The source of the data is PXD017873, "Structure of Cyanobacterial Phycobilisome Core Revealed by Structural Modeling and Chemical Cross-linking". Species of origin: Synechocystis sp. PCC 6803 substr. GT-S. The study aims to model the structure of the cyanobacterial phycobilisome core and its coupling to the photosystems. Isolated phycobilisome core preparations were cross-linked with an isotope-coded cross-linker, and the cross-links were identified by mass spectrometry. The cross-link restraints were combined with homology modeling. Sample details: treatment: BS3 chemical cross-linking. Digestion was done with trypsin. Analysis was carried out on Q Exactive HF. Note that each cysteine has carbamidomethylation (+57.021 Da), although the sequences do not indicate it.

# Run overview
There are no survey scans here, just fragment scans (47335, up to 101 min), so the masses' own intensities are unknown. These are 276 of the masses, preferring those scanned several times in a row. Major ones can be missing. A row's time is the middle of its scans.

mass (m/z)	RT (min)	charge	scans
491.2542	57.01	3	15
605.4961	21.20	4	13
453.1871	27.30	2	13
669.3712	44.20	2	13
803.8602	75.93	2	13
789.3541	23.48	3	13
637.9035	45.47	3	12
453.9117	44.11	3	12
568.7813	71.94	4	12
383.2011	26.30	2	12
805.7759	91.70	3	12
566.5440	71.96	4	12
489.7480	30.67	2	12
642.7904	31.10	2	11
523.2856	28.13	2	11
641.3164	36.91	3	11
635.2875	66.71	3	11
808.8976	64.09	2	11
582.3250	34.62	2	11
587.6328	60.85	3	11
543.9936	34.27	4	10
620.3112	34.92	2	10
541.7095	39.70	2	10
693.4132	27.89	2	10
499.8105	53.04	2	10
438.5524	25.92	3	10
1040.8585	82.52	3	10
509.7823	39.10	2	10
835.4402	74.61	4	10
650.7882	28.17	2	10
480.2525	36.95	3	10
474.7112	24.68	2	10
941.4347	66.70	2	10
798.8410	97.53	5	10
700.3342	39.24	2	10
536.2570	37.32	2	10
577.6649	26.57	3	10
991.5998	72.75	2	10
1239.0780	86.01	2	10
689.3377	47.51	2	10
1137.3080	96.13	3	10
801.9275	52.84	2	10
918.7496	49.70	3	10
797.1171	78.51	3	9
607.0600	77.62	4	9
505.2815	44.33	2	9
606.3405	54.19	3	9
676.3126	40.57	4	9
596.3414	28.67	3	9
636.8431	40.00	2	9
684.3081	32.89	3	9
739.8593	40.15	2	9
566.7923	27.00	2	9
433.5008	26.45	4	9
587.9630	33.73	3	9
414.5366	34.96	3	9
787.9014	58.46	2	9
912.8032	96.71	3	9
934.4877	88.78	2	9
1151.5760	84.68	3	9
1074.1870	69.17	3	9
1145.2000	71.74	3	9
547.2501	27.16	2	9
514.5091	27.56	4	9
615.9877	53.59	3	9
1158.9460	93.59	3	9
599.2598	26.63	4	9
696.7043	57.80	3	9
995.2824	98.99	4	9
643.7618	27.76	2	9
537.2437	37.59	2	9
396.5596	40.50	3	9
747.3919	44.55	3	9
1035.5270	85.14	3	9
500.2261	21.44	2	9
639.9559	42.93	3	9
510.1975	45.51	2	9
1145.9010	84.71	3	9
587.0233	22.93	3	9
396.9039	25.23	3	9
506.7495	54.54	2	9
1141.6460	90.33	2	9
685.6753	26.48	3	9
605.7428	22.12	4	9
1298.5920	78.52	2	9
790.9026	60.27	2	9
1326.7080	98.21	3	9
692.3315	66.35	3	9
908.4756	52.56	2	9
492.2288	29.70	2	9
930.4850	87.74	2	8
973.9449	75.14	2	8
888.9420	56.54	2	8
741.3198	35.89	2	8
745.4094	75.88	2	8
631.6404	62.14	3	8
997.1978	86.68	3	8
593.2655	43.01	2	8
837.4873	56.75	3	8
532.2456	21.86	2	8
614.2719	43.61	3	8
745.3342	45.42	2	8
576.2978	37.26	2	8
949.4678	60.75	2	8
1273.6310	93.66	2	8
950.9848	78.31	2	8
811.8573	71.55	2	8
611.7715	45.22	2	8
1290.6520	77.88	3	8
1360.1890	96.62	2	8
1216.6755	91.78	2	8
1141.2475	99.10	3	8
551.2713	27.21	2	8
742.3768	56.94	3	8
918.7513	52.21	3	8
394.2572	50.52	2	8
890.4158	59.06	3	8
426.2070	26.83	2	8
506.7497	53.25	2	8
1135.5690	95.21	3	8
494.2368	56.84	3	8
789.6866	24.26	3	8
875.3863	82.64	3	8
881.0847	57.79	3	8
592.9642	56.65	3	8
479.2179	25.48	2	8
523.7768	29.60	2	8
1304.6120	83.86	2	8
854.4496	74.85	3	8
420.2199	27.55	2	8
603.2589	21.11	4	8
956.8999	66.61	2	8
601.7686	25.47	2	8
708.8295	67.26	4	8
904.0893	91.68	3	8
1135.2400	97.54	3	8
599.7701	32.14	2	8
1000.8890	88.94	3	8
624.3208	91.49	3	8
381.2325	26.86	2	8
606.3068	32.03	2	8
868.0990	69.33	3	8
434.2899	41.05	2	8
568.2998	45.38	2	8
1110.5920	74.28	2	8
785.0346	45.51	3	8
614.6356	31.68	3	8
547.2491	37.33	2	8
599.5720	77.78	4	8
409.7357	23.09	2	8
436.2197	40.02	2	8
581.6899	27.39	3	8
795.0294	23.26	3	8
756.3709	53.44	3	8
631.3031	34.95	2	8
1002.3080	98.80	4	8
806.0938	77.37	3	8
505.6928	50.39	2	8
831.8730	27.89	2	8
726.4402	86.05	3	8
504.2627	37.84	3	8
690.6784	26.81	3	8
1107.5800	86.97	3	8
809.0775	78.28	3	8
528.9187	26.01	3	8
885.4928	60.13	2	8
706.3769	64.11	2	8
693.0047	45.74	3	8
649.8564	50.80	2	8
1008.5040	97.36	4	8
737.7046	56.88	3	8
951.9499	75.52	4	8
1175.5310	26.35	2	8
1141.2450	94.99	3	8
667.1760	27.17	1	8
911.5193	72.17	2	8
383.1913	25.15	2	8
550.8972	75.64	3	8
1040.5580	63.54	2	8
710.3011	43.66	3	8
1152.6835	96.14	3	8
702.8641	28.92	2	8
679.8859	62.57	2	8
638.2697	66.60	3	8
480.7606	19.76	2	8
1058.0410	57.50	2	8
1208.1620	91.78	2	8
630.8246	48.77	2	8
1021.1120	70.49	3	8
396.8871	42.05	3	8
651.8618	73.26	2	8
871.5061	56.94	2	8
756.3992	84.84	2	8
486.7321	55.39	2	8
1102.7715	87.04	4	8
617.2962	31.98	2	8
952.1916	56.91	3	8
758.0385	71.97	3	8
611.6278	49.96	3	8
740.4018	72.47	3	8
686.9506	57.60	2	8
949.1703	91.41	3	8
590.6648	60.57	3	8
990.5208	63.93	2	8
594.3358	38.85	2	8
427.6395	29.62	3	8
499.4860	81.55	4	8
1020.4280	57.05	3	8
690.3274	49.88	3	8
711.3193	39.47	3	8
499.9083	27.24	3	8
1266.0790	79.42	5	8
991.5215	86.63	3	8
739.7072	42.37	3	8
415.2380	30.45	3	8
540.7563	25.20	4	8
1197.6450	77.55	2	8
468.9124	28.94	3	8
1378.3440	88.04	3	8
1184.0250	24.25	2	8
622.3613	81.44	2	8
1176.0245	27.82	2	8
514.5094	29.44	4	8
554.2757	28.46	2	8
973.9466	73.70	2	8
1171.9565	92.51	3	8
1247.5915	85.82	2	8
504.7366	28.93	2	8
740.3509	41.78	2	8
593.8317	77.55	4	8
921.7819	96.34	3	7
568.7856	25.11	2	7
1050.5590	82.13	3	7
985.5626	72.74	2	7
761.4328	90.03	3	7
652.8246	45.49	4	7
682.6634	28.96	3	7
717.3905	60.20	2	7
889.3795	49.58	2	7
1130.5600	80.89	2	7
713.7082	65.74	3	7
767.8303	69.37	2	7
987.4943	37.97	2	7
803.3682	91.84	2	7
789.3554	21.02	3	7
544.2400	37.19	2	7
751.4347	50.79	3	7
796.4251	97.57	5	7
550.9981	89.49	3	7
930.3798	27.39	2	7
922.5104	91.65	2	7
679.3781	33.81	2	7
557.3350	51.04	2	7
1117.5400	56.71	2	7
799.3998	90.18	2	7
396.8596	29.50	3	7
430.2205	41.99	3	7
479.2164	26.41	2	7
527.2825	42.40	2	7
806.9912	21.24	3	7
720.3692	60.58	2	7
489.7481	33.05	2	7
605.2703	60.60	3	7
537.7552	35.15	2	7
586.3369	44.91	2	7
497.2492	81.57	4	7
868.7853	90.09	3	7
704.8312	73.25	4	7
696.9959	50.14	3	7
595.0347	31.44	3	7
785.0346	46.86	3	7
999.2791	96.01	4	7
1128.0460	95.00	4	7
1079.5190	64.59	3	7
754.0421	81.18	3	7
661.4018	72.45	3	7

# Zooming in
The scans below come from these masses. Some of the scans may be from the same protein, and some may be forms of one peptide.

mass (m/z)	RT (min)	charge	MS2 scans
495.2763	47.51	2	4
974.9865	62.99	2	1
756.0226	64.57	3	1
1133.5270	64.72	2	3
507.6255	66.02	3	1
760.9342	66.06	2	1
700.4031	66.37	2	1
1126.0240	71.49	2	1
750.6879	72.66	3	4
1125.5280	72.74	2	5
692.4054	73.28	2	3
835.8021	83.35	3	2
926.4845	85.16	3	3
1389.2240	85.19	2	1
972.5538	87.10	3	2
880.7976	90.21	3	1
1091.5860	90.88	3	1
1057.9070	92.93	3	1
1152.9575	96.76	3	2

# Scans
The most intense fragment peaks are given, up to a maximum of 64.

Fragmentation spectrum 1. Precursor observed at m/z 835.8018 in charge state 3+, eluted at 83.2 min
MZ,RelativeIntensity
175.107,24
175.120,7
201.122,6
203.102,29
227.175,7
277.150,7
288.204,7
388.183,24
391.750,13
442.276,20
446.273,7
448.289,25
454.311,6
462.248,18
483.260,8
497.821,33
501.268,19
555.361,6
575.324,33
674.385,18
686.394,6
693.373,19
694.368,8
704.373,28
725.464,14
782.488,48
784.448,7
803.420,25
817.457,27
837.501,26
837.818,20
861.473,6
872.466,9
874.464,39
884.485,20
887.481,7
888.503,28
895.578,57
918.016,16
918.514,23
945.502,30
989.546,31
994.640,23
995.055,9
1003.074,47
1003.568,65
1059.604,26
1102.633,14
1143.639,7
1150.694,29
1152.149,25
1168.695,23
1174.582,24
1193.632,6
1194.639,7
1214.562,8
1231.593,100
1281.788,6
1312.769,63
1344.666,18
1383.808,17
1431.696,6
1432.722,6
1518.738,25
Candidates:
* TTGQLGILSNHAPLLTALEIGVMR [very strong, 99%]
Peak identities:
- 175.120: y1
- 462.248: y4
- 575.324: y5
- 704.373: y6
- 817.457: y7
- 888.503: y8
- 989.546: y9
- 1102.633: y10
- 1312.769: y12
- 1383.808: y13
- 861.473: y16²⁺
- 918.016: y17²⁺
- 1003.074: y19²⁺
- 1059.604: y20²⁺
- 1152.149: y22²⁺
- 203.102: b2
- 388.183: b4
- 501.268: b5
- 784.448: b8
- 1193.632: b12
- 1143.639: y22-NH3²⁺
- 483.260: b5-H2O
- 693.373: b14-H2O²⁺
- 175.107: a2
- 918.514: y17²⁺ M+1
- 1003.568: y19²⁺ M+1
- 1194.639: b12 M+1

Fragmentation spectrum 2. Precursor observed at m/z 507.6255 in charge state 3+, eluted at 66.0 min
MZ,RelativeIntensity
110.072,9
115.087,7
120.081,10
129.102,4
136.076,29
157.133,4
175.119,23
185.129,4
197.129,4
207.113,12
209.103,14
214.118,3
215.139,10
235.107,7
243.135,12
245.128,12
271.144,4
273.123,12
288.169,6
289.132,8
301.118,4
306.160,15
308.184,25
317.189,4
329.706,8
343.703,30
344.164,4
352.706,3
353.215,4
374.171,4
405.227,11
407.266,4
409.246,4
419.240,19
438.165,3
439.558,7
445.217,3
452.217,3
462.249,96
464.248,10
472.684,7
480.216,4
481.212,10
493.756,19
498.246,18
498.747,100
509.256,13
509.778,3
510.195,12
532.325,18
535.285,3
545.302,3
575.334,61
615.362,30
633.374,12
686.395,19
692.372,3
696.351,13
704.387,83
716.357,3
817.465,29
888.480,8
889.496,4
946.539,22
Relative to scan 1, the neutral mass is about 984.53 Da lighter. Shared peaks include scan 1's y1, y4, y5, y6 and y7. Moved by the same mass: that scan's b12 to 209.103 (b2 here).
Candidates:
* HAPLLTALEIGVMR [very strong, 99%]
Peak identities:
- 175.119: y1
- 405.227: y3
- 462.249: y4
- 575.334: y5
- 288.169: y5²⁺
- 704.387: y6
- 817.465: y7
- 209.103: b2
- 306.160: b3
- 419.240: b4
- 532.325: b5
- 633.374: b6
- 317.189: b6²⁺
- 352.706: b7²⁺
- 409.246: b8²⁺
- 946.539: b9
- 289.132: y2-NH3
- 445.217: y4-NH3
- 615.362: b6-H2O
- 308.184: b6-H2O²⁺
- 686.395: b7-H2O
- 343.703: b7-H2O²⁺
- 157.133: int(AL-CO)
- 185.129: int(AL)
- 197.129: int(LT-H2O)
- 215.139: int(LT)
- 243.135: int(LE)
- 110.072: imm H

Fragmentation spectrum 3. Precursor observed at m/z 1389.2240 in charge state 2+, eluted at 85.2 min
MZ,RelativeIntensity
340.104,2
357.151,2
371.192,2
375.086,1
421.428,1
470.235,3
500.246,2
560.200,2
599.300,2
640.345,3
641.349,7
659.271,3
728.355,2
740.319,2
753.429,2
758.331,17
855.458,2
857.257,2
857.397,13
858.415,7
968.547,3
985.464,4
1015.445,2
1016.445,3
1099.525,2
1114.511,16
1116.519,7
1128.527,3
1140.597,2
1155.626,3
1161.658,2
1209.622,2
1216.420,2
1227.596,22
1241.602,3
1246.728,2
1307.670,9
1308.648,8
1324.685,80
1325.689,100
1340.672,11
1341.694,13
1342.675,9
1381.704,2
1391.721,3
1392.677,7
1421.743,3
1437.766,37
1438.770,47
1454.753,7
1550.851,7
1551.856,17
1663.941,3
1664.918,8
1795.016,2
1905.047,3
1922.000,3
Candidates:
* VVWDEEVQELILPSTTGQLGILSNH [very strong, 99%]
Peak identities:
- 357.151: y3
- 470.235: y4
- 640.345: y6
- 753.429: y7
- 1140.597: y11
- 1324.685: y13
- 1437.766: y14
- 1550.851: y15
- 1663.941: y16
- 500.246: b4
- 758.331: b6
- 857.397: b7
- 985.464: b8
- 1114.511: b9
- 1227.596: b10
- 1340.672: b11
- 1209.622: y12-H2O
- 1307.670: y13-NH3
- 740.319: b6-H2O
- 371.192: int(QEL)
- 560.200: int(WDEE)
- 1325.689: y13 M+1
- 1438.770: y14 M+1

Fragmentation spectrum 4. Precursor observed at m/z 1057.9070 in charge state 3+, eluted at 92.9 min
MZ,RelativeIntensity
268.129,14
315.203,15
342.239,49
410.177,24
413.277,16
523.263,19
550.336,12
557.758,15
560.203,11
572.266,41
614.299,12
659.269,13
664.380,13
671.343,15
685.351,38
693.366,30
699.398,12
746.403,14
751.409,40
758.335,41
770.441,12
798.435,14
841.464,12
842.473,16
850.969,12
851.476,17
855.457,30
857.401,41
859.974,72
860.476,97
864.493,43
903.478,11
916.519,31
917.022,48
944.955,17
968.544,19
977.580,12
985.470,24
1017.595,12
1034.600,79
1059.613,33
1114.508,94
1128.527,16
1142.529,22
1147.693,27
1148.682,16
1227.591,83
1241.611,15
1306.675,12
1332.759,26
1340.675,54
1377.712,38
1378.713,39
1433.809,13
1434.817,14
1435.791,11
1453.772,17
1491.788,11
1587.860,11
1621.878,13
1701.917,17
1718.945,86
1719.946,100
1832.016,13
Relative to scan 3, this peptide measures about 394.27 Da heavier. Recurring here: scan 3's b6, b7, b8, b9, b10 and b11. Moved by the same mass: that scan's y3 to 751.409 (y7 here), y4 to 864.493 (y8 here), y6 to 1034.600 (y10 here), y7 to 1147.693 (y11 here), y13 to 1718.945 (y17 here).
Candidates:
* VVWDEEVQELILPSTTGQLGILSNHAPLL [very strong, 99%]
Peak identities:
- 342.239: y3
- 413.277: y4
- 550.336: y5
- 664.380: y6
- 751.409: y7
- 864.493: y8
- 977.580: y9
- 1034.600: y10
- 1147.693: y11
- 1332.759: y13
- 1433.809: y14
- 1621.878: y16
- 1718.945: y17
- 859.974: y17²⁺
- 1832.016: y18
- 916.519: y18²⁺
- 758.335: b6
- 857.401: b7
- 985.470: b8
- 1114.508: b9
- 1227.591: b10
- 1340.675: b11
- 1453.772: b12
- 1701.917: y17-NH3
- 850.969: y17-H2O²⁺
- 410.177: int(SNHA)
- 560.203: int(WDEE)
- 572.266: int(PSTTGQ)
- 851.476: y17-H2O²⁺ M+1
- 860.476: y17²⁺ M+1
- 917.022: y18²⁺ M+1
- 1434.817: y14 M+1
- 1719.946: y17 M+1

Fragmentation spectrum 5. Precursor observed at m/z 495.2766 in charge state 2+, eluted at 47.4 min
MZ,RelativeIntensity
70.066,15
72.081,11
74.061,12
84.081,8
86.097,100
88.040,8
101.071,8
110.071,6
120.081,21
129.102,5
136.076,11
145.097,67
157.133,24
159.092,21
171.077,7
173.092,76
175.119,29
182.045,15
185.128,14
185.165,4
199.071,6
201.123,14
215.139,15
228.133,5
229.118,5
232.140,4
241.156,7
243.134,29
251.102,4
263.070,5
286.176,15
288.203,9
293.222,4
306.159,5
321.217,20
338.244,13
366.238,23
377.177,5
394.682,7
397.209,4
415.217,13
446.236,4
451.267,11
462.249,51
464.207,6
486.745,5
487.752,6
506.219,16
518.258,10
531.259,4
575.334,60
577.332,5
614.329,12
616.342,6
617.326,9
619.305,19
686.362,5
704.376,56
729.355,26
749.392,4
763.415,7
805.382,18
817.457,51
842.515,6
Against scan 2, the neutral mass is about 531.32 Da lighter. Shared peaks include that scan's y1, y4, y5, y6 and y7. Shifted by that mass: that scan's b9 to 415.217 (b4 here).
Candidates:
* TALEIGVMR [very strong, 99%]
Peak identities:
- 175.119: y1
- 306.159: y2
- 462.249: y4
- 575.334: y5
- 704.376: y6
- 817.457: y7
- 173.092: b2
- 286.176: b3
- 415.217: b4
- 686.362: y6-H2O
- 397.209: b4-H2O
- 74.061: a1
- 145.097: a2
- 157.133: int(AL-CO)
- 185.128: int(AL)
- 215.139: int(LE-CO)
- 243.134: int(LE)
- 72.081: imm V
- 86.097: imm L/I

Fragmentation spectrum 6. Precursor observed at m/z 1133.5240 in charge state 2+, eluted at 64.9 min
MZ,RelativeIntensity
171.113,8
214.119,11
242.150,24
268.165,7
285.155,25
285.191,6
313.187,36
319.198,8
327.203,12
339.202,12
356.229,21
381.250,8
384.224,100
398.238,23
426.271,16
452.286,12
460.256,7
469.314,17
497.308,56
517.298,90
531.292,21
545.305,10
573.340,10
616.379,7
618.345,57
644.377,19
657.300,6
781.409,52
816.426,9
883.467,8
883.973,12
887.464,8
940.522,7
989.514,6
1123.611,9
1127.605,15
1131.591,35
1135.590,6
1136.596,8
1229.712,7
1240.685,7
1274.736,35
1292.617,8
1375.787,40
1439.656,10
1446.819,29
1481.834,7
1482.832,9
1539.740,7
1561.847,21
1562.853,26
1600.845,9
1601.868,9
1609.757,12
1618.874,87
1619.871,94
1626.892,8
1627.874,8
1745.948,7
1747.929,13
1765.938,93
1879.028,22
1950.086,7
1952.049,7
Candidates:
* DWQNIAVM[Oxidation]GGFAEVENNEVK [weak, 60%]
Peak identities:
- 1292.617: y12
- 1439.656: y13
- 1609.757: y15
- 657.300: b5

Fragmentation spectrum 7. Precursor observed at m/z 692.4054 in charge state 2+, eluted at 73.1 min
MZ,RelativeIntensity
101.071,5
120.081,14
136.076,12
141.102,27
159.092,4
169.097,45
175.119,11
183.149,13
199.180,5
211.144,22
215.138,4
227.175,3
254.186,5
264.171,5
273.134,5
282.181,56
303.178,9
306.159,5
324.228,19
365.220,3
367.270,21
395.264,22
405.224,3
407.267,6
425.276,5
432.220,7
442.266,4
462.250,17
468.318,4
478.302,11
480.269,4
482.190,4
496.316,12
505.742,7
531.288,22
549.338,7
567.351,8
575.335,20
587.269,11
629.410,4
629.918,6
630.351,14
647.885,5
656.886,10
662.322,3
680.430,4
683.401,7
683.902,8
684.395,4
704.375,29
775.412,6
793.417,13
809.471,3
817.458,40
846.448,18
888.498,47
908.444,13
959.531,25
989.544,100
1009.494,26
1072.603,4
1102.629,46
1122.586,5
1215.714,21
Relative to scan 2, the neutral mass is about 137.06 Da lighter. Shared peaks include scan 2's y1, y3, y4, y5, y6 and y7. Moved by the same mass: that scan's b3 to 169.097 (b2 here), b4 to 282.181 (b3 here), b5 to 395.264 (b4 here), b6 to 496.316 (b5 here), b9 to 809.471 (b8 here).
Candidates:
* APLLTALEIGVMR [very strong, 99%]
Peak identities:
- 175.119: y1
- 306.159: y2
- 405.224: y3
- 462.250: y4
- 575.335: y5
- 704.375: y6
- 817.458: y7
- 888.498: y8
- 989.544: y9
- 1102.629: y10
- 1215.714: y11
- 656.886: y12²⁺
- 169.097: b2
- 282.181: b3
- 395.264: b4
- 496.316: b5
- 567.351: b6
- 680.430: b7
- 809.471: b8
- 647.885: y12-H2O²⁺
- 264.171: b3-H2O
- 478.302: b5-H2O
- 549.338: b6-H2O
- 141.102: a2
- 254.186: a3
- 367.270: a4
- 468.318: a5
- 683.401: p-H2O²⁺
- 183.149: int(PL-CO)
- 199.180: int(LL-CO)
- 211.144: int(PL)
- 215.138: int(LT)
- 227.175: int(LL)
- 324.228: int(PLL)
- 425.276: int(PLLT)
- 683.902: p-H2O²⁺ M+1

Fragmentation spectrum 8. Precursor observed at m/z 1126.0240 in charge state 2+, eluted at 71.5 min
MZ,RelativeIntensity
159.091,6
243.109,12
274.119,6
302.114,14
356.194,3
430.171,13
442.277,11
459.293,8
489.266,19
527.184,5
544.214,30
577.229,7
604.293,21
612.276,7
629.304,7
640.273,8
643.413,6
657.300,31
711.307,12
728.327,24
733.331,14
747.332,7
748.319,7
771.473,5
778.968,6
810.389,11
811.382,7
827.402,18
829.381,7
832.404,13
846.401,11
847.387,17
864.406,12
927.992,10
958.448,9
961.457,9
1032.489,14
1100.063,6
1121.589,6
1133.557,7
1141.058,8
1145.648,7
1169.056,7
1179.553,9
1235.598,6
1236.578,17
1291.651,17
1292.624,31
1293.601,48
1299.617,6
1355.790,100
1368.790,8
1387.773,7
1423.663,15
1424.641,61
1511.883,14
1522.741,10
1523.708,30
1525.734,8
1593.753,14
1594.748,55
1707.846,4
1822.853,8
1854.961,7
Candidates:
* DWQNIAVMGGFAEVEN[Deamidated]NEVK [strong, 95%]
Peak identities:
- 489.266: y4
- 604.293: y5
- 733.331: y6
- 832.404: y7
- 961.457: y8
- 1032.489: y9
- 1179.553: y10
- 1236.578: y11
- 1293.601: y12
- 1424.641: y13
- 1523.708: y14
- 1594.748: y15
- 1707.846: y16
- 302.114: b2
- 430.171: b3
- 544.214: b4
- 657.300: b5
- 728.327: b6
- 827.402: b7
- 958.448: b8
- 527.184: b4-NH3
- 640.273: b5-NH3
- 711.307: b6-NH3
- 810.389: b7-NH3
- 274.119: a2
- 629.304: a5
- 243.109: int(QN)
- 356.194: int(QNI)
- 159.091: imm W

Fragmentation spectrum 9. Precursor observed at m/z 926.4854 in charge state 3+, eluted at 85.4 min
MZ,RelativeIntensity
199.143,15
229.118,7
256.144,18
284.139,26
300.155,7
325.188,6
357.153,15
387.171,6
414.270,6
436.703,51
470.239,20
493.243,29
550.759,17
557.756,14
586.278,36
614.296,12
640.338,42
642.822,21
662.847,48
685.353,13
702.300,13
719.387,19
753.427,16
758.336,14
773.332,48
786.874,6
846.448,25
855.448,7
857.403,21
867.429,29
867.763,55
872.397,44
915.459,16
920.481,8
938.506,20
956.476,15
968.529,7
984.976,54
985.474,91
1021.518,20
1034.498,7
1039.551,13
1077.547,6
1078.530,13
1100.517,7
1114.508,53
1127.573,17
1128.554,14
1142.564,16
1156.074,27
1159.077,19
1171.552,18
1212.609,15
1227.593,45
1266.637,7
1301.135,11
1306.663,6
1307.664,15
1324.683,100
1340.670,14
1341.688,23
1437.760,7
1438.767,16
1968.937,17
Same neutral mass as scan 3, at another charge and at about the same time. The peaks in common include that scan's b10, b11, y3, y4, y6, y7, y13 and y14.
Candidates:
* VVWDEEVQELILPSTTGQLGILSNH [very strong, 99%]
Peak identities:
- 357.153: y3
- 470.239: y4
- 640.338: y6
- 753.427: y7
- 938.506: y9
- 1039.551: y10
- 1324.683: y13
- 662.847: y13²⁺
- 1437.760: y14
- 719.387: y14²⁺
- 199.143: b2
- 758.336: b6
- 857.403: b7
- 985.474: b8
- 1114.508: b9
- 1227.593: b10
- 1340.670: b11
- 1306.663: y13-H2O
- 1307.664: y13-NH3
- 920.481: p-H2O³⁺
- 229.118: int(EV)

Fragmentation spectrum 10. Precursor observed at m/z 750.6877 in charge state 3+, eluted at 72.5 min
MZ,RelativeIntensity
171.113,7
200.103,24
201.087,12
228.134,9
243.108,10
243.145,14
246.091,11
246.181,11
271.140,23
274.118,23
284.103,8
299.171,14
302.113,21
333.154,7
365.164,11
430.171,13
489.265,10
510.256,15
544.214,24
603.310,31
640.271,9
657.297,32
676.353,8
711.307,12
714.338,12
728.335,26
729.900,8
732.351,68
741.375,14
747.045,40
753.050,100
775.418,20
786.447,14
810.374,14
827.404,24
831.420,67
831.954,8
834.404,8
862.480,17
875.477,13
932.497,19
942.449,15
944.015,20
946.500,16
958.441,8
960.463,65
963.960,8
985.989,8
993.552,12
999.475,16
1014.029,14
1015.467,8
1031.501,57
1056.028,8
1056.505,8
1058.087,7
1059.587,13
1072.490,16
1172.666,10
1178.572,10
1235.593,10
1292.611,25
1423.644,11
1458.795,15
Compared with scan 8, the neutral mass is about 0.99 Da lighter. Shared peaks include scan 8's b2, b3, b4, b5, b6, b7, b8 and y4. Moved by the same mass: scan 8's y5 to 603.310, y6 to 732.351, y7 to 831.420, y8 to 960.463, y9 to 1031.501.
Candidates:
* DWQNIAVMGGFAEVENNEVK [very strong, 99%]
Peak identities:
- 246.181: y2
- 489.265: y4
- 603.310: y5
- 732.351: y6
- 831.420: y7
- 960.463: y8
- 1031.501: y9
- 1178.572: y10
- 1235.593: y11
- 1292.611: y12
- 1423.644: y13
- 302.113: b2
- 430.171: b3
- 544.214: b4
- 657.297: b5
- 728.335: b6
- 827.404: b7
- 958.441: b8
- 1015.467: b9
- 1072.490: b10
- 714.338: y6-H2O
- 942.449: y8-H2O
- 284.103: b2-H2O
- 640.271: b5-NH3
- 711.307: b6-NH3
- 810.374: b7-NH3
- 274.118: a2
- 171.113: int(AV)
- 201.087: int(AE)
- 228.134: int(NI)
- 243.108: int(QN)
- 246.091: int(MGG)
- 299.171: int(NIA)
- 333.154: int(GGFA)

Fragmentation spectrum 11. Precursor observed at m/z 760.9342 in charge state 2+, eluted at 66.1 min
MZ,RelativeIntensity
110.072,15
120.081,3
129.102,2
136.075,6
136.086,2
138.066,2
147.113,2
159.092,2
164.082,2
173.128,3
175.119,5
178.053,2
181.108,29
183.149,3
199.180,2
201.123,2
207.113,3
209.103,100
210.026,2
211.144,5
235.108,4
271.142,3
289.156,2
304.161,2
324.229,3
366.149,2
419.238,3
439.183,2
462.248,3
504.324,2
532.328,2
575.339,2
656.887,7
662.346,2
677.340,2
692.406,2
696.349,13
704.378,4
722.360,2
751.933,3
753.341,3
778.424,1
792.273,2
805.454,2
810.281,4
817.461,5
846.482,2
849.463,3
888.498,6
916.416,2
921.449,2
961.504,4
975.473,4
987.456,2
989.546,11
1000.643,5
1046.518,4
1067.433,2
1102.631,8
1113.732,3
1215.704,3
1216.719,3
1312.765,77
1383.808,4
The same neutral mass as scan 2, in a different charge state and at about the same time. The peaks in common include that scan's b2, b4, b5, y1, y4, y5, y6 and y7.
Candidates:
* HAPLLTALEIGVMR [very strong, 99%]
Peak identities:
- 175.119: y1
- 462.248: y4
- 575.339: y5
- 704.378: y6
- 817.461: y7
- 888.498: y8
- 989.546: y9
- 1102.631: y10
- 1312.765: y12
- 656.887: y12²⁺
- 1383.808: y13
- 692.406: y13²⁺
- 209.103: b2
- 419.238: b4
- 532.328: b5
- 1215.704: b12
- 181.108: a2
- 751.933: p-H2O²⁺
- 183.149: int(PL-CO)
- 211.144: int(PL)
- 324.229: int(PLL)
- 110.072: imm H

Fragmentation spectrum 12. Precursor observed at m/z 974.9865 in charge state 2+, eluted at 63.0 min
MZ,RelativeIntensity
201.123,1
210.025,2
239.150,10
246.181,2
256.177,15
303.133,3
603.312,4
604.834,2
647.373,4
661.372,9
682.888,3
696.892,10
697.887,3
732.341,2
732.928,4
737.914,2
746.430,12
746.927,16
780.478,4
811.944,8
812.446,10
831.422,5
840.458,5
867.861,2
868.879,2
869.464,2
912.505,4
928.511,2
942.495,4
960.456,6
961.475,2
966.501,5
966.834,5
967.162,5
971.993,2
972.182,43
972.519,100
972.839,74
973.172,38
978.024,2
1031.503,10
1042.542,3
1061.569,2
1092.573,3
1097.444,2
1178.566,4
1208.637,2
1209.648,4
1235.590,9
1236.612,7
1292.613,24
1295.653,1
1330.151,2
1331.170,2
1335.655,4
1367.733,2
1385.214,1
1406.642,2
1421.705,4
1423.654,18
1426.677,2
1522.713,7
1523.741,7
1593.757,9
Relative to scan 10, the neutral mass is about 301.08 Da lighter. Recurring here: scan 10's y5, y7, y8, y9, y10, y11, y12 and y13.
Candidates:
* QNIAVMGGFAEVENNEVK [strong, 90%]
Peak identities:
- 246.181: y2
- 603.312: y5
- 831.422: y7
- 960.456: y8
- 1031.503: y9
- 1178.566: y10
- 1235.590: y11
- 1292.613: y12
- 1423.654: y13
- 1522.713: y14
- 1593.757: y15
- 1406.642: y13-NH3

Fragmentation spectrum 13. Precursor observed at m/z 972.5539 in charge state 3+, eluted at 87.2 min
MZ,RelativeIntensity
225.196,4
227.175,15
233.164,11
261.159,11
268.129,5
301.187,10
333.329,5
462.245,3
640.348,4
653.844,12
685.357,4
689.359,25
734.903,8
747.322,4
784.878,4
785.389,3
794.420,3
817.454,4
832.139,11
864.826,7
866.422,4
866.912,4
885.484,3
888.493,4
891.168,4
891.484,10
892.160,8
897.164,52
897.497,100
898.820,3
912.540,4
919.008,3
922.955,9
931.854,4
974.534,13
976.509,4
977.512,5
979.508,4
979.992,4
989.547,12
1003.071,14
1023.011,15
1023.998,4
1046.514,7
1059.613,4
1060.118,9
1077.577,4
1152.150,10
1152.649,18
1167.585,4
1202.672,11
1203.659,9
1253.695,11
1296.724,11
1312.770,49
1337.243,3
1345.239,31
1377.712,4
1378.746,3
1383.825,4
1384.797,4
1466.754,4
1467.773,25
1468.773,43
Against scan 1, the neutral mass is about 410.26 Da heavier. The peaks in common include that scan's y7, y8, y9, y12, y13, y19²⁺, y20²⁺ and y22²⁺.
Candidates:
* ILPSTTGQLGILSNHAPLLTALEIGVMR [strong, 90%]
Peak identities:
- 462.245: y4
- 817.454: y7
- 888.493: y8
- 989.547: y9
- 1312.770: y12
- 1383.825: y13
- 1003.071: y19²⁺
- 1059.613: y20²⁺
- 1152.150: y22²⁺
- 1202.672: y23²⁺
- 1296.724: y25²⁺
- 1345.239: y26²⁺
- 897.164: y26³⁺
- 227.175: b2
- 1378.746: b14-NH3
- 897.497: y26³⁺ M+1
- 1060.118: y20²⁺ M+1
- 1152.649: y22²⁺ M+1

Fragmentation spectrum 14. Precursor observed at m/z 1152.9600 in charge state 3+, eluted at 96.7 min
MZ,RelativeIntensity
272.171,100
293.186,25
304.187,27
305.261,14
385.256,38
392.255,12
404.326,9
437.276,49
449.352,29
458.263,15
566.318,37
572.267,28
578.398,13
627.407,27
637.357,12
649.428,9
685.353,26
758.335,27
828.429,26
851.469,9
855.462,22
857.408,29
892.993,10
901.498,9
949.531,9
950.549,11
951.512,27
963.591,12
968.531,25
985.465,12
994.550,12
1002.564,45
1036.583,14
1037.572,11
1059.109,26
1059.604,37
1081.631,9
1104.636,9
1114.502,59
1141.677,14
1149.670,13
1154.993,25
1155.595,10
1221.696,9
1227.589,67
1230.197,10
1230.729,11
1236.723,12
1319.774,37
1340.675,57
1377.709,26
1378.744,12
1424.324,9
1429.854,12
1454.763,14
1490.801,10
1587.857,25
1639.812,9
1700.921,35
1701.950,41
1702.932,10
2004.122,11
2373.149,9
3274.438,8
Against scan 4, the neutral mass is about 285.16 Da heavier. Recurring here: that scan's b6, b7, b8, b9, b10 and b11. Moved by the same mass: scan 4's y3 to 627.407 (y6 here), y7 to 1036.583 (y10 here), y8 to 1149.670 (y11 here), y10 to 1319.774 (y13 here), y17 to 2004.122 (y20 here).
Candidates:
* VVWDEEVQELILPSTTGQLGILSNHAPLLTAL [strong, 90%]
Peak identities:
- 304.187: y3
- 627.407: y6
- 1036.583: y10
- 1149.670: y11
- 1319.774: y13
- 2004.122: y20
- 1002.564: y20²⁺
- 1059.109: y21²⁺
- 1236.723: y24²⁺
- 758.335: b6
- 857.408: b7
- 985.465: b8
- 1114.502: b9
- 1227.589: b10
- 1340.675: b11
- 1701.950: y17-NH3
- 851.469: y17-NH3²⁺
- 572.267: int(PSTTGQ)
- 1059.604: y21²⁺ M+1

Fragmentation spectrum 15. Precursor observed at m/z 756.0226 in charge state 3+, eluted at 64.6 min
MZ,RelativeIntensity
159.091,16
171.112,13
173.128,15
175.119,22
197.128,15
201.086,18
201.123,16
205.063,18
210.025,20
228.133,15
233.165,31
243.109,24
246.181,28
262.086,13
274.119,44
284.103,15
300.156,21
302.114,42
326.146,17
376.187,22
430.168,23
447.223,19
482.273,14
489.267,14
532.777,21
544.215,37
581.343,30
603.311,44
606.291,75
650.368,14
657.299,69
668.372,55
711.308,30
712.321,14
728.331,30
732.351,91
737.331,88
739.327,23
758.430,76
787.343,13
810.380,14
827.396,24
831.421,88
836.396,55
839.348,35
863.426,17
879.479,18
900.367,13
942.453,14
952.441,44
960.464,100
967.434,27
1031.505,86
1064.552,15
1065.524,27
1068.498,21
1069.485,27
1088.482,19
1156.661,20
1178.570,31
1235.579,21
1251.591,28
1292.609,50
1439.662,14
Against scan 10, this peptide measures about 16.00 Da heavier. Recurring here: scan 10's y5, y6, y7, y8, y9, y10, y11 and y12. Shifted by that mass: that scan's b10 to 1088.482.
Candidates:
* DWQNIAVM[Oxidation]GGFAEVENNEVK [very strong, 99%]
Peak identities:
- 246.181: y2
- 489.267: y4
- 603.311: y5
- 732.351: y6
- 831.421: y7
- 960.464: y8
- 1031.505: y9
- 1178.570: y10
- 1235.579: y11
- 1292.609: y12
- 302.114: b2
- 430.168: b3
- 544.215: b4
- 657.299: b5
- 728.331: b6
- 827.396: b7
- 1088.482: b10
- 942.453: y8-H2O
- 284.103: b2-H2O
- 711.308: b6-NH3
- 810.380: b7-NH3
- 274.119: a2
- 171.112: int(AV)
- 201.086: int(AE)
- 205.063: int(M[Oxidation]G)
- 228.133: int(NI)
- 243.109: int(QN)
- 262.086: int(M[Oxidation]GG)
- 300.156: int(AEV)
- 447.223: int(FAEV)
- 159.091: imm W

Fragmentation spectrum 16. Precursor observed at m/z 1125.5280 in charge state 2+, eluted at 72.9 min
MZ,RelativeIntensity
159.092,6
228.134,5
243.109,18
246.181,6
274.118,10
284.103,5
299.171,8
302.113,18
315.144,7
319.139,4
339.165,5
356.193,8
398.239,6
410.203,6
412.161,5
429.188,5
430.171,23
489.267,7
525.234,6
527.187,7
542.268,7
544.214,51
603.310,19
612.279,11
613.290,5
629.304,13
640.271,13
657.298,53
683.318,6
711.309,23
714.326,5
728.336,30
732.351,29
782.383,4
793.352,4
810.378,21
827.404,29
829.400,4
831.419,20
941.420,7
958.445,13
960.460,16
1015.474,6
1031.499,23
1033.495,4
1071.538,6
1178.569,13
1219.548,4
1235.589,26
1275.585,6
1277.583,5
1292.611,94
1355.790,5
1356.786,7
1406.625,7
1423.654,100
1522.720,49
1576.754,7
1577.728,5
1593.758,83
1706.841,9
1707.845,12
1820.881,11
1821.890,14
Same neutral mass as scan 10, at another charge and at about the same time. Recurring here: scan 10's y6, y7, y8, y9, y10, y11, y12 and y13.
Candidates:
* DWQNIAVMGGFAEVENNEVK [very strong, 99%]
Peak identities:
- 246.181: y2
- 489.267: y4
- 603.310: y5
- 732.351: y6
- 831.419: y7
- 960.460: y8
- 1031.499: y9
- 1178.569: y10
- 1235.589: y11
- 1292.611: y12
- 1423.654: y13
- 1522.720: y14
- 1593.758: y15
- 1706.841: y16
- 1820.881: y17
- 302.113: b2
- 430.171: b3
- 544.214: b4
- 657.298: b5
- 728.336: b6
- 827.404: b7
- 958.445: b8
- 1015.474: b9
- 1219.548: b11
- 1275.585: y12-NH3
- 1406.625: y13-NH3
- 284.103: b2-H2O
- 412.161: b3-H2O
- 527.187: b4-NH3
- 640.271: b5-NH3
- 711.309: b6-NH3
- 810.378: b7-NH3
- 941.420: b8-NH3
- 274.118: a2
- 629.304: a5
- 228.134: int(NI)
- 243.109: int(QN)
- 299.171: int(NIA)
- 315.144: int(WQ)
- 356.193: int(QNI)
- 398.239: int(NIAV)
- 429.188: int(WQN)
- 542.268: int(WQNI)
- 159.092: imm W
- 1707.845: y16 M+1
- 1821.890: y17 M+1

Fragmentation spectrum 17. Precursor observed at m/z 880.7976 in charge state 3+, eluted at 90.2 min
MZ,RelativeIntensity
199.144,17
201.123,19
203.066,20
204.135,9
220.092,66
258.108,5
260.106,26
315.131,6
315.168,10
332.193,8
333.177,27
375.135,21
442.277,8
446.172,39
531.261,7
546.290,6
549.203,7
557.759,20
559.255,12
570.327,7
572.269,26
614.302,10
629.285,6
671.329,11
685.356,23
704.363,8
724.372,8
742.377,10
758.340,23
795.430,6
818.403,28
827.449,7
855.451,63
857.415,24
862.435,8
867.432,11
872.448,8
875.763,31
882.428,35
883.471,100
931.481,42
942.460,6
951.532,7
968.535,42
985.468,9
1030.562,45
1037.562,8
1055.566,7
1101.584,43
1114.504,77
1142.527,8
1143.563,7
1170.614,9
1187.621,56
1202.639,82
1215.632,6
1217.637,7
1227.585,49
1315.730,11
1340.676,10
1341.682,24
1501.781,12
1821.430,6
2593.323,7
Against scan 3, this peptide measures about 137.06 Da lighter. Recurring here: scan 3's b6, b7, b8, b9, b10 and b11. Shifted by that mass: that scan's y3 to 220.092 (y2 here), y4 to 333.177 (y3 here), y13 to 1187.621 (y12 here).
Candidates:
* VVWDEEVQELILPSTTGQLGILSN [strong, 90%]
Peak identities:
- 220.092: y2
- 333.177: y3
- 1187.621: y12
- 199.144: b2
- 629.285: b5
- 758.340: b6
- 857.415: b7
- 985.468: b8
- 1114.504: b9
- 1227.585: b10
- 1340.676: b11
- 203.066: y2-NH3
- 315.168: y3-H2O
- 1170.614: y12-NH3
- 572.269: int(PSTTGQ)

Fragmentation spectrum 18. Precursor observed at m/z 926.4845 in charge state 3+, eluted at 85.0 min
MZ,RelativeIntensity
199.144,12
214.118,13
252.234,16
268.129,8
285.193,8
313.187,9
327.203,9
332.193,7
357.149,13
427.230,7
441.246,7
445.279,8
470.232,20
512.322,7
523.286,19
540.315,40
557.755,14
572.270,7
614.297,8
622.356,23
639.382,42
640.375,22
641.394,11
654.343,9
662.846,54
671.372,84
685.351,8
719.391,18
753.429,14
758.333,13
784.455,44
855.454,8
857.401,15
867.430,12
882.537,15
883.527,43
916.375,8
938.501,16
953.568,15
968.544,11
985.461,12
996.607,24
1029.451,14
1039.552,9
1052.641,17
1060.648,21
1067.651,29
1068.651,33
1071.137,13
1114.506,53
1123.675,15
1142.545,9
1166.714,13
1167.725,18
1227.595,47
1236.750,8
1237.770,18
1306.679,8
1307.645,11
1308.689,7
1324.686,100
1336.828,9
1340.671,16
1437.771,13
The same neutral mass as scan 3, at another charge and at about the same time. Recurring here: that scan's b9, b10, b11, y3, y4, y7, y13 and y14.
Candidates:
* VVWDEEVQELILPSTTGQLGILSNH [very strong, 99%]
Peak identities:
- 357.149: y3
- 470.232: y4
- 753.429: y7
- 441.246: y8²⁺
- 938.501: y9
- 1039.552: y10
- 1324.686: y13
- 662.846: y13²⁺
- 1437.771: y14
- 719.391: y14²⁺
- 199.144: b2
- 758.333: b6
- 857.401: b7
- 985.461: b8
- 1114.506: b9
- 1227.595: b10
- 1340.671: b11
- 1306.679: y13-H2O
- 1307.645: y13-NH3
- 572.270: int(PSTTGQ)

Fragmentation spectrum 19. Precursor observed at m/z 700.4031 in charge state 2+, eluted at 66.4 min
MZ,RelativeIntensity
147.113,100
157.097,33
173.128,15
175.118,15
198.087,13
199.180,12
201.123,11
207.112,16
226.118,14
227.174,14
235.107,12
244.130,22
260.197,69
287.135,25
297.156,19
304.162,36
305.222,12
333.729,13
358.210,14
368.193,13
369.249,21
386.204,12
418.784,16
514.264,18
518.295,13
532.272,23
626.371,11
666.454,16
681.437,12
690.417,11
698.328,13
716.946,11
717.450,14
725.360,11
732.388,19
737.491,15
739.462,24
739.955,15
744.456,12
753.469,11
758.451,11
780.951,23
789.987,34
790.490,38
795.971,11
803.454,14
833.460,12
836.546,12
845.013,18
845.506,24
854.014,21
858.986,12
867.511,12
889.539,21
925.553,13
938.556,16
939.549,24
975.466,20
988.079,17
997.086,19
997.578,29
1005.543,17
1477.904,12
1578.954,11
Candidates:
* APLLTALEIGVM[Oxidation]R [very weak, 35%]
Peak identities:
- 175.118: y1
- 833.460: y7
- 1005.543: y9

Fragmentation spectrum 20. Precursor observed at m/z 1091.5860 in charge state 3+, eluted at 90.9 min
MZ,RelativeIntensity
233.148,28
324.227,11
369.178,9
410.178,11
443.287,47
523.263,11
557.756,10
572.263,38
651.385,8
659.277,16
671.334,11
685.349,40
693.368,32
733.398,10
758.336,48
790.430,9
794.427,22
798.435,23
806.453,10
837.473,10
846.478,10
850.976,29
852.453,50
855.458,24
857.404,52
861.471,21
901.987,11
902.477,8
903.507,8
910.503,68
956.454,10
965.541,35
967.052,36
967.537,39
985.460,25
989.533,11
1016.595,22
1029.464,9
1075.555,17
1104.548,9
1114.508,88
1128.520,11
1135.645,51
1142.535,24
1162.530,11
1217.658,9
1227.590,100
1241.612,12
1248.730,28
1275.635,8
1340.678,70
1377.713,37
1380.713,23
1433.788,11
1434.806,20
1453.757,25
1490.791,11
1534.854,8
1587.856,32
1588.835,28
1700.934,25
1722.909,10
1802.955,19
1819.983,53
Compared with scan 4, this peptide measures about 101.04 Da heavier. Recurring here: that scan's b6, b7, b8, b9, b10, b11 and b12. Moved by the same mass: scan 4's y3 to 443.287 (y4 here), y5 to 651.385 (y6 here), y7 to 852.453 (y8 here), y8 to 965.541 (y9 here), y10 to 1135.645 (y11 here).
Candidates:
* VVWDEEVQELILPSTTGQLGILSNHAPLLT [very strong, 99%]
Peak identities:
- 233.148: y2
- 443.287: y4
- 651.385: y6
- 852.453: y8
- 965.541: y9
- 1135.645: y11
- 1248.730: y12
- 1433.788: y14
- 1534.854: y15
- 1722.909: y17
- 1819.983: y18
- 910.503: y18²⁺
- 967.052: y19²⁺
- 758.336: b6
- 857.404: b7
- 985.460: b8
- 1114.508: b9
- 1227.590: b10
- 1340.678: b11
- 1453.757: b12
- 1802.955: y18-NH3
- 901.987: y18-NH3²⁺
- 324.227: int(ILP)
- 410.178: int(SNHA)
- 572.263: int(PSTTGQ)

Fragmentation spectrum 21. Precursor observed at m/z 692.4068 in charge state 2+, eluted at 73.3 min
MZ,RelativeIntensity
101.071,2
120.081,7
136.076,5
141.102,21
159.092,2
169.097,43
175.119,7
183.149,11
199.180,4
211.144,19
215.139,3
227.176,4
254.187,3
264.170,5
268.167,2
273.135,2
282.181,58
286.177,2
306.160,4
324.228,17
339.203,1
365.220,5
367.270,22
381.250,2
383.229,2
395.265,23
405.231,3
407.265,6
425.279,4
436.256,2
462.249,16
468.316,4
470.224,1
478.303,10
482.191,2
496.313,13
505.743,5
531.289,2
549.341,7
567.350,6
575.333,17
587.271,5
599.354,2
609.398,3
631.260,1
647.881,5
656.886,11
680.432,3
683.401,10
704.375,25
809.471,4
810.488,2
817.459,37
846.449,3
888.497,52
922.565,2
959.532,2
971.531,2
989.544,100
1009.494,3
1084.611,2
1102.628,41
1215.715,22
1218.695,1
Same precursor as scan 7 and at about the same time. Recurring here: that scan's y5, y6, y7, y8, y9, y10, y11 and y12²⁺.
Candidates:
* APLLTALEIGVMR [very strong, 99%]
Peak identities:
- 175.119: y1
- 306.160: y2
- 405.231: y3
- 462.249: y4
- 575.333: y5
- 704.375: y6
- 817.459: y7
- 888.497: y8
- 989.544: y9
- 1102.628: y10
- 1215.715: y11
- 656.886: y12²⁺
- 169.097: b2
- 282.181: b3
- 395.265: b4
- 496.313: b5
- 567.350: b6
- 680.432: b7
- 809.471: b8
- 922.565: b9
- 971.531: y9-H2O
- 1084.611: y10-H2O
- 599.354: y11-H2O²⁺
- 647.881: y12-H2O²⁺
- 264.170: b3-H2O
- 478.303: b5-H2O
- 549.341: b6-H2O
- 141.102: a2
- 254.187: a3
- 367.270: a4
- 468.316: a5
- 683.401: p-H2O²⁺
- 183.149: int(PL-CO)
- 199.180: int(LL-CO)
- 211.144: int(PL)
- 215.139: int(LT)
- 227.176: int(LL)
- 268.167: int(LTA-H2O)
- 286.177: int(LTA)
- 324.228: int(PLL)
- 425.279: int(PLLT)
- 609.398: int(PLLTAL)

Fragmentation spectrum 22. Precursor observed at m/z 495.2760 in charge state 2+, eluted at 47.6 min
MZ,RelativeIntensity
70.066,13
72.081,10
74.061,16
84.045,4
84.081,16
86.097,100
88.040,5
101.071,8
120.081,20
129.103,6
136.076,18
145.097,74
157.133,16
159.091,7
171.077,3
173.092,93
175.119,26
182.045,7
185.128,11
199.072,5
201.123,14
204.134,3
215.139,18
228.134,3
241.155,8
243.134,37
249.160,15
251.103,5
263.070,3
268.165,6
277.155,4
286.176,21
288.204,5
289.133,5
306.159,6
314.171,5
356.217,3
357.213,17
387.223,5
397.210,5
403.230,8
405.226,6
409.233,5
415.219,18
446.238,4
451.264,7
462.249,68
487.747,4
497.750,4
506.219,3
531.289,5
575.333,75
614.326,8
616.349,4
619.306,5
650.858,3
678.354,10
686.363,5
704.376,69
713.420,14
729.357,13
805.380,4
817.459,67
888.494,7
The same precursor as scan 5 and at about the same time. Shared peaks include that scan's b3, b4, y1, y2, y4, y5, y6 and y7.
Candidates:
* TALEIGVMR [very strong, 99%]
Peak identities:
- 175.119: y1
- 306.159: y2
- 405.226: y3
- 462.249: y4
- 575.333: y5
- 704.376: y6
- 817.459: y7
- 409.233: y7²⁺
- 888.494: y8
- 173.092: b2
- 286.176: b3
- 415.219: b4
- 289.133: y2-NH3
- 686.363: y6-H2O
- 268.165: b3-H2O
- 397.210: b4-H2O
- 74.061: a1
- 145.097: a2
- 387.223: a4
- 157.133: int(AL-CO)
- 185.128: int(AL)
- 215.139: int(LE-CO)
- 243.134: int(LE)
- 314.171: int(ALE)
- 356.217: int(LEI)
- 72.081: imm V
- 84.045: imm E-H2O
- 86.097: imm L/I

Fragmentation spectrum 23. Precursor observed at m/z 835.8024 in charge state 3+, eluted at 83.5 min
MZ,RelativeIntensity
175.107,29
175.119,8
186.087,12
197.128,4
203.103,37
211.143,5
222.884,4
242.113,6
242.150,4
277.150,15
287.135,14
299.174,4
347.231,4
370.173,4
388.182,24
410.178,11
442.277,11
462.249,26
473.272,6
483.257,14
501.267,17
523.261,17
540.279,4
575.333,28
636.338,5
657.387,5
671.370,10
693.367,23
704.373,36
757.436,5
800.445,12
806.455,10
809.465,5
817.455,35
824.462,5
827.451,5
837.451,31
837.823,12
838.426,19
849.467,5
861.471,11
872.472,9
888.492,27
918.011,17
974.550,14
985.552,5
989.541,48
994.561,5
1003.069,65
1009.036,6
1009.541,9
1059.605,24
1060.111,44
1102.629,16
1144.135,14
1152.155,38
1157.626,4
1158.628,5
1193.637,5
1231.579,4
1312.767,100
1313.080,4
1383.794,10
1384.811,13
Same precursor as scan 1 and at about the same time. Shared peaks include scan 1's y10, y12, y13, y16²⁺, y17²⁺, y19²⁺, y20²⁺ and y22²⁺.
Candidates:
* TTGQLGILSNHAPLLTALEIGVMR [very strong, 99%]
Peak identities:
- 175.119: y1
- 462.249: y4
- 575.333: y5
- 704.373: y6
- 817.455: y7
- 888.492: y8
- 989.541: y9
- 1102.629: y10
- 1312.767: y12
- 1383.794: y13
- 861.471: y16²⁺
- 918.011: y17²⁺
- 974.550: y18²⁺
- 1003.069: y19²⁺
- 1059.605: y20²⁺
- 1152.155: y22²⁺
- 203.103: b2
- 388.182: b4
- 501.267: b5
- 671.370: b7
- 1193.637: b12
- 800.445: y7-NH3
- 994.561: y19-NH3²⁺
- 242.113: b3-H2O
- 370.173: b4-H2O
- 483.257: b5-H2O
- 540.279: b6-H2O
- 1157.626: b23-NH3²⁺
- 175.107: a2
- 473.272: a5
- 186.087: int(GQ)
- 211.143: int(PL)
- 242.150: int(QL)
- 287.135: int(TGQ)
- 410.178: int(SNHA)
- 1060.111: y20²⁺ M+1

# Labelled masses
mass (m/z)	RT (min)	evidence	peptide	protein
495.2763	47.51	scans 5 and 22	TALEIGVMR	atpC
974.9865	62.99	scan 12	QNIAVMGGFAEVENNEVK	atpC
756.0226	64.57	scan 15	DWQNIAVM[Oxidation]GGFAEVENNEVK	atpC
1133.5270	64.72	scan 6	DWQNIAVM[Oxidation]GGFAEVENNEVK (uncertain)	atpC, if the peptide is right
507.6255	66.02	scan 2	HAPLLTALEIGVMR	atpC
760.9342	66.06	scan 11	HAPLLTALEIGVMR	atpC
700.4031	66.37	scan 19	APLLTALEIGVM[Oxidation]R (only a guess)	atpC, if the peptide is right
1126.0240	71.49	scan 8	DWQNIAVMGGFAEVEN[Deamidated]NEVK	atpC
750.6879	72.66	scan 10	DWQNIAVMGGFAEVENNEVK	atpC
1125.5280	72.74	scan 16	DWQNIAVMGGFAEVENNEVK	atpC
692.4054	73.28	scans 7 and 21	APLLTALEIGVMR	atpC
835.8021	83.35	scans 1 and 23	TTGQLGILSNHAPLLTALEIGVMR	atpC
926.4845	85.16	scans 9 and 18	VVWDEEVQELILPSTTGQLGILSNH	atpC
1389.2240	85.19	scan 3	VVWDEEVQELILPSTTGQLGILSNH	atpC
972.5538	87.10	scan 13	ILPSTTGQLGILSNHAPLLTALEIGVMR	atpC
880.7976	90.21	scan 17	VVWDEEVQELILPSTTGQLGILSN	atpC
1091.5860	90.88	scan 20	VVWDEEVQELILPSTTGQLGILSNHAPLLT	atpC
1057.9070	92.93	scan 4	VVWDEEVQELILPSTTGQLGILSNHAPLL	atpC
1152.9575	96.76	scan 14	VVWDEEVQELILPSTTGQLGILSNHAPLLTAL	atpC

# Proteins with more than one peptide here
- Scans 1, 2, 3, 4, 5, 7, 8, 9, 10, 11, 12, 13, 14, 15, 16, 17, 18, 20, 21, 22 and 23: 12 peptides of ATP synthase epsilon chain (atpC, P26533). These scans cover residues 13-50 and 56-75 of its 136 residues. Scans 6 and 19 may belong here too.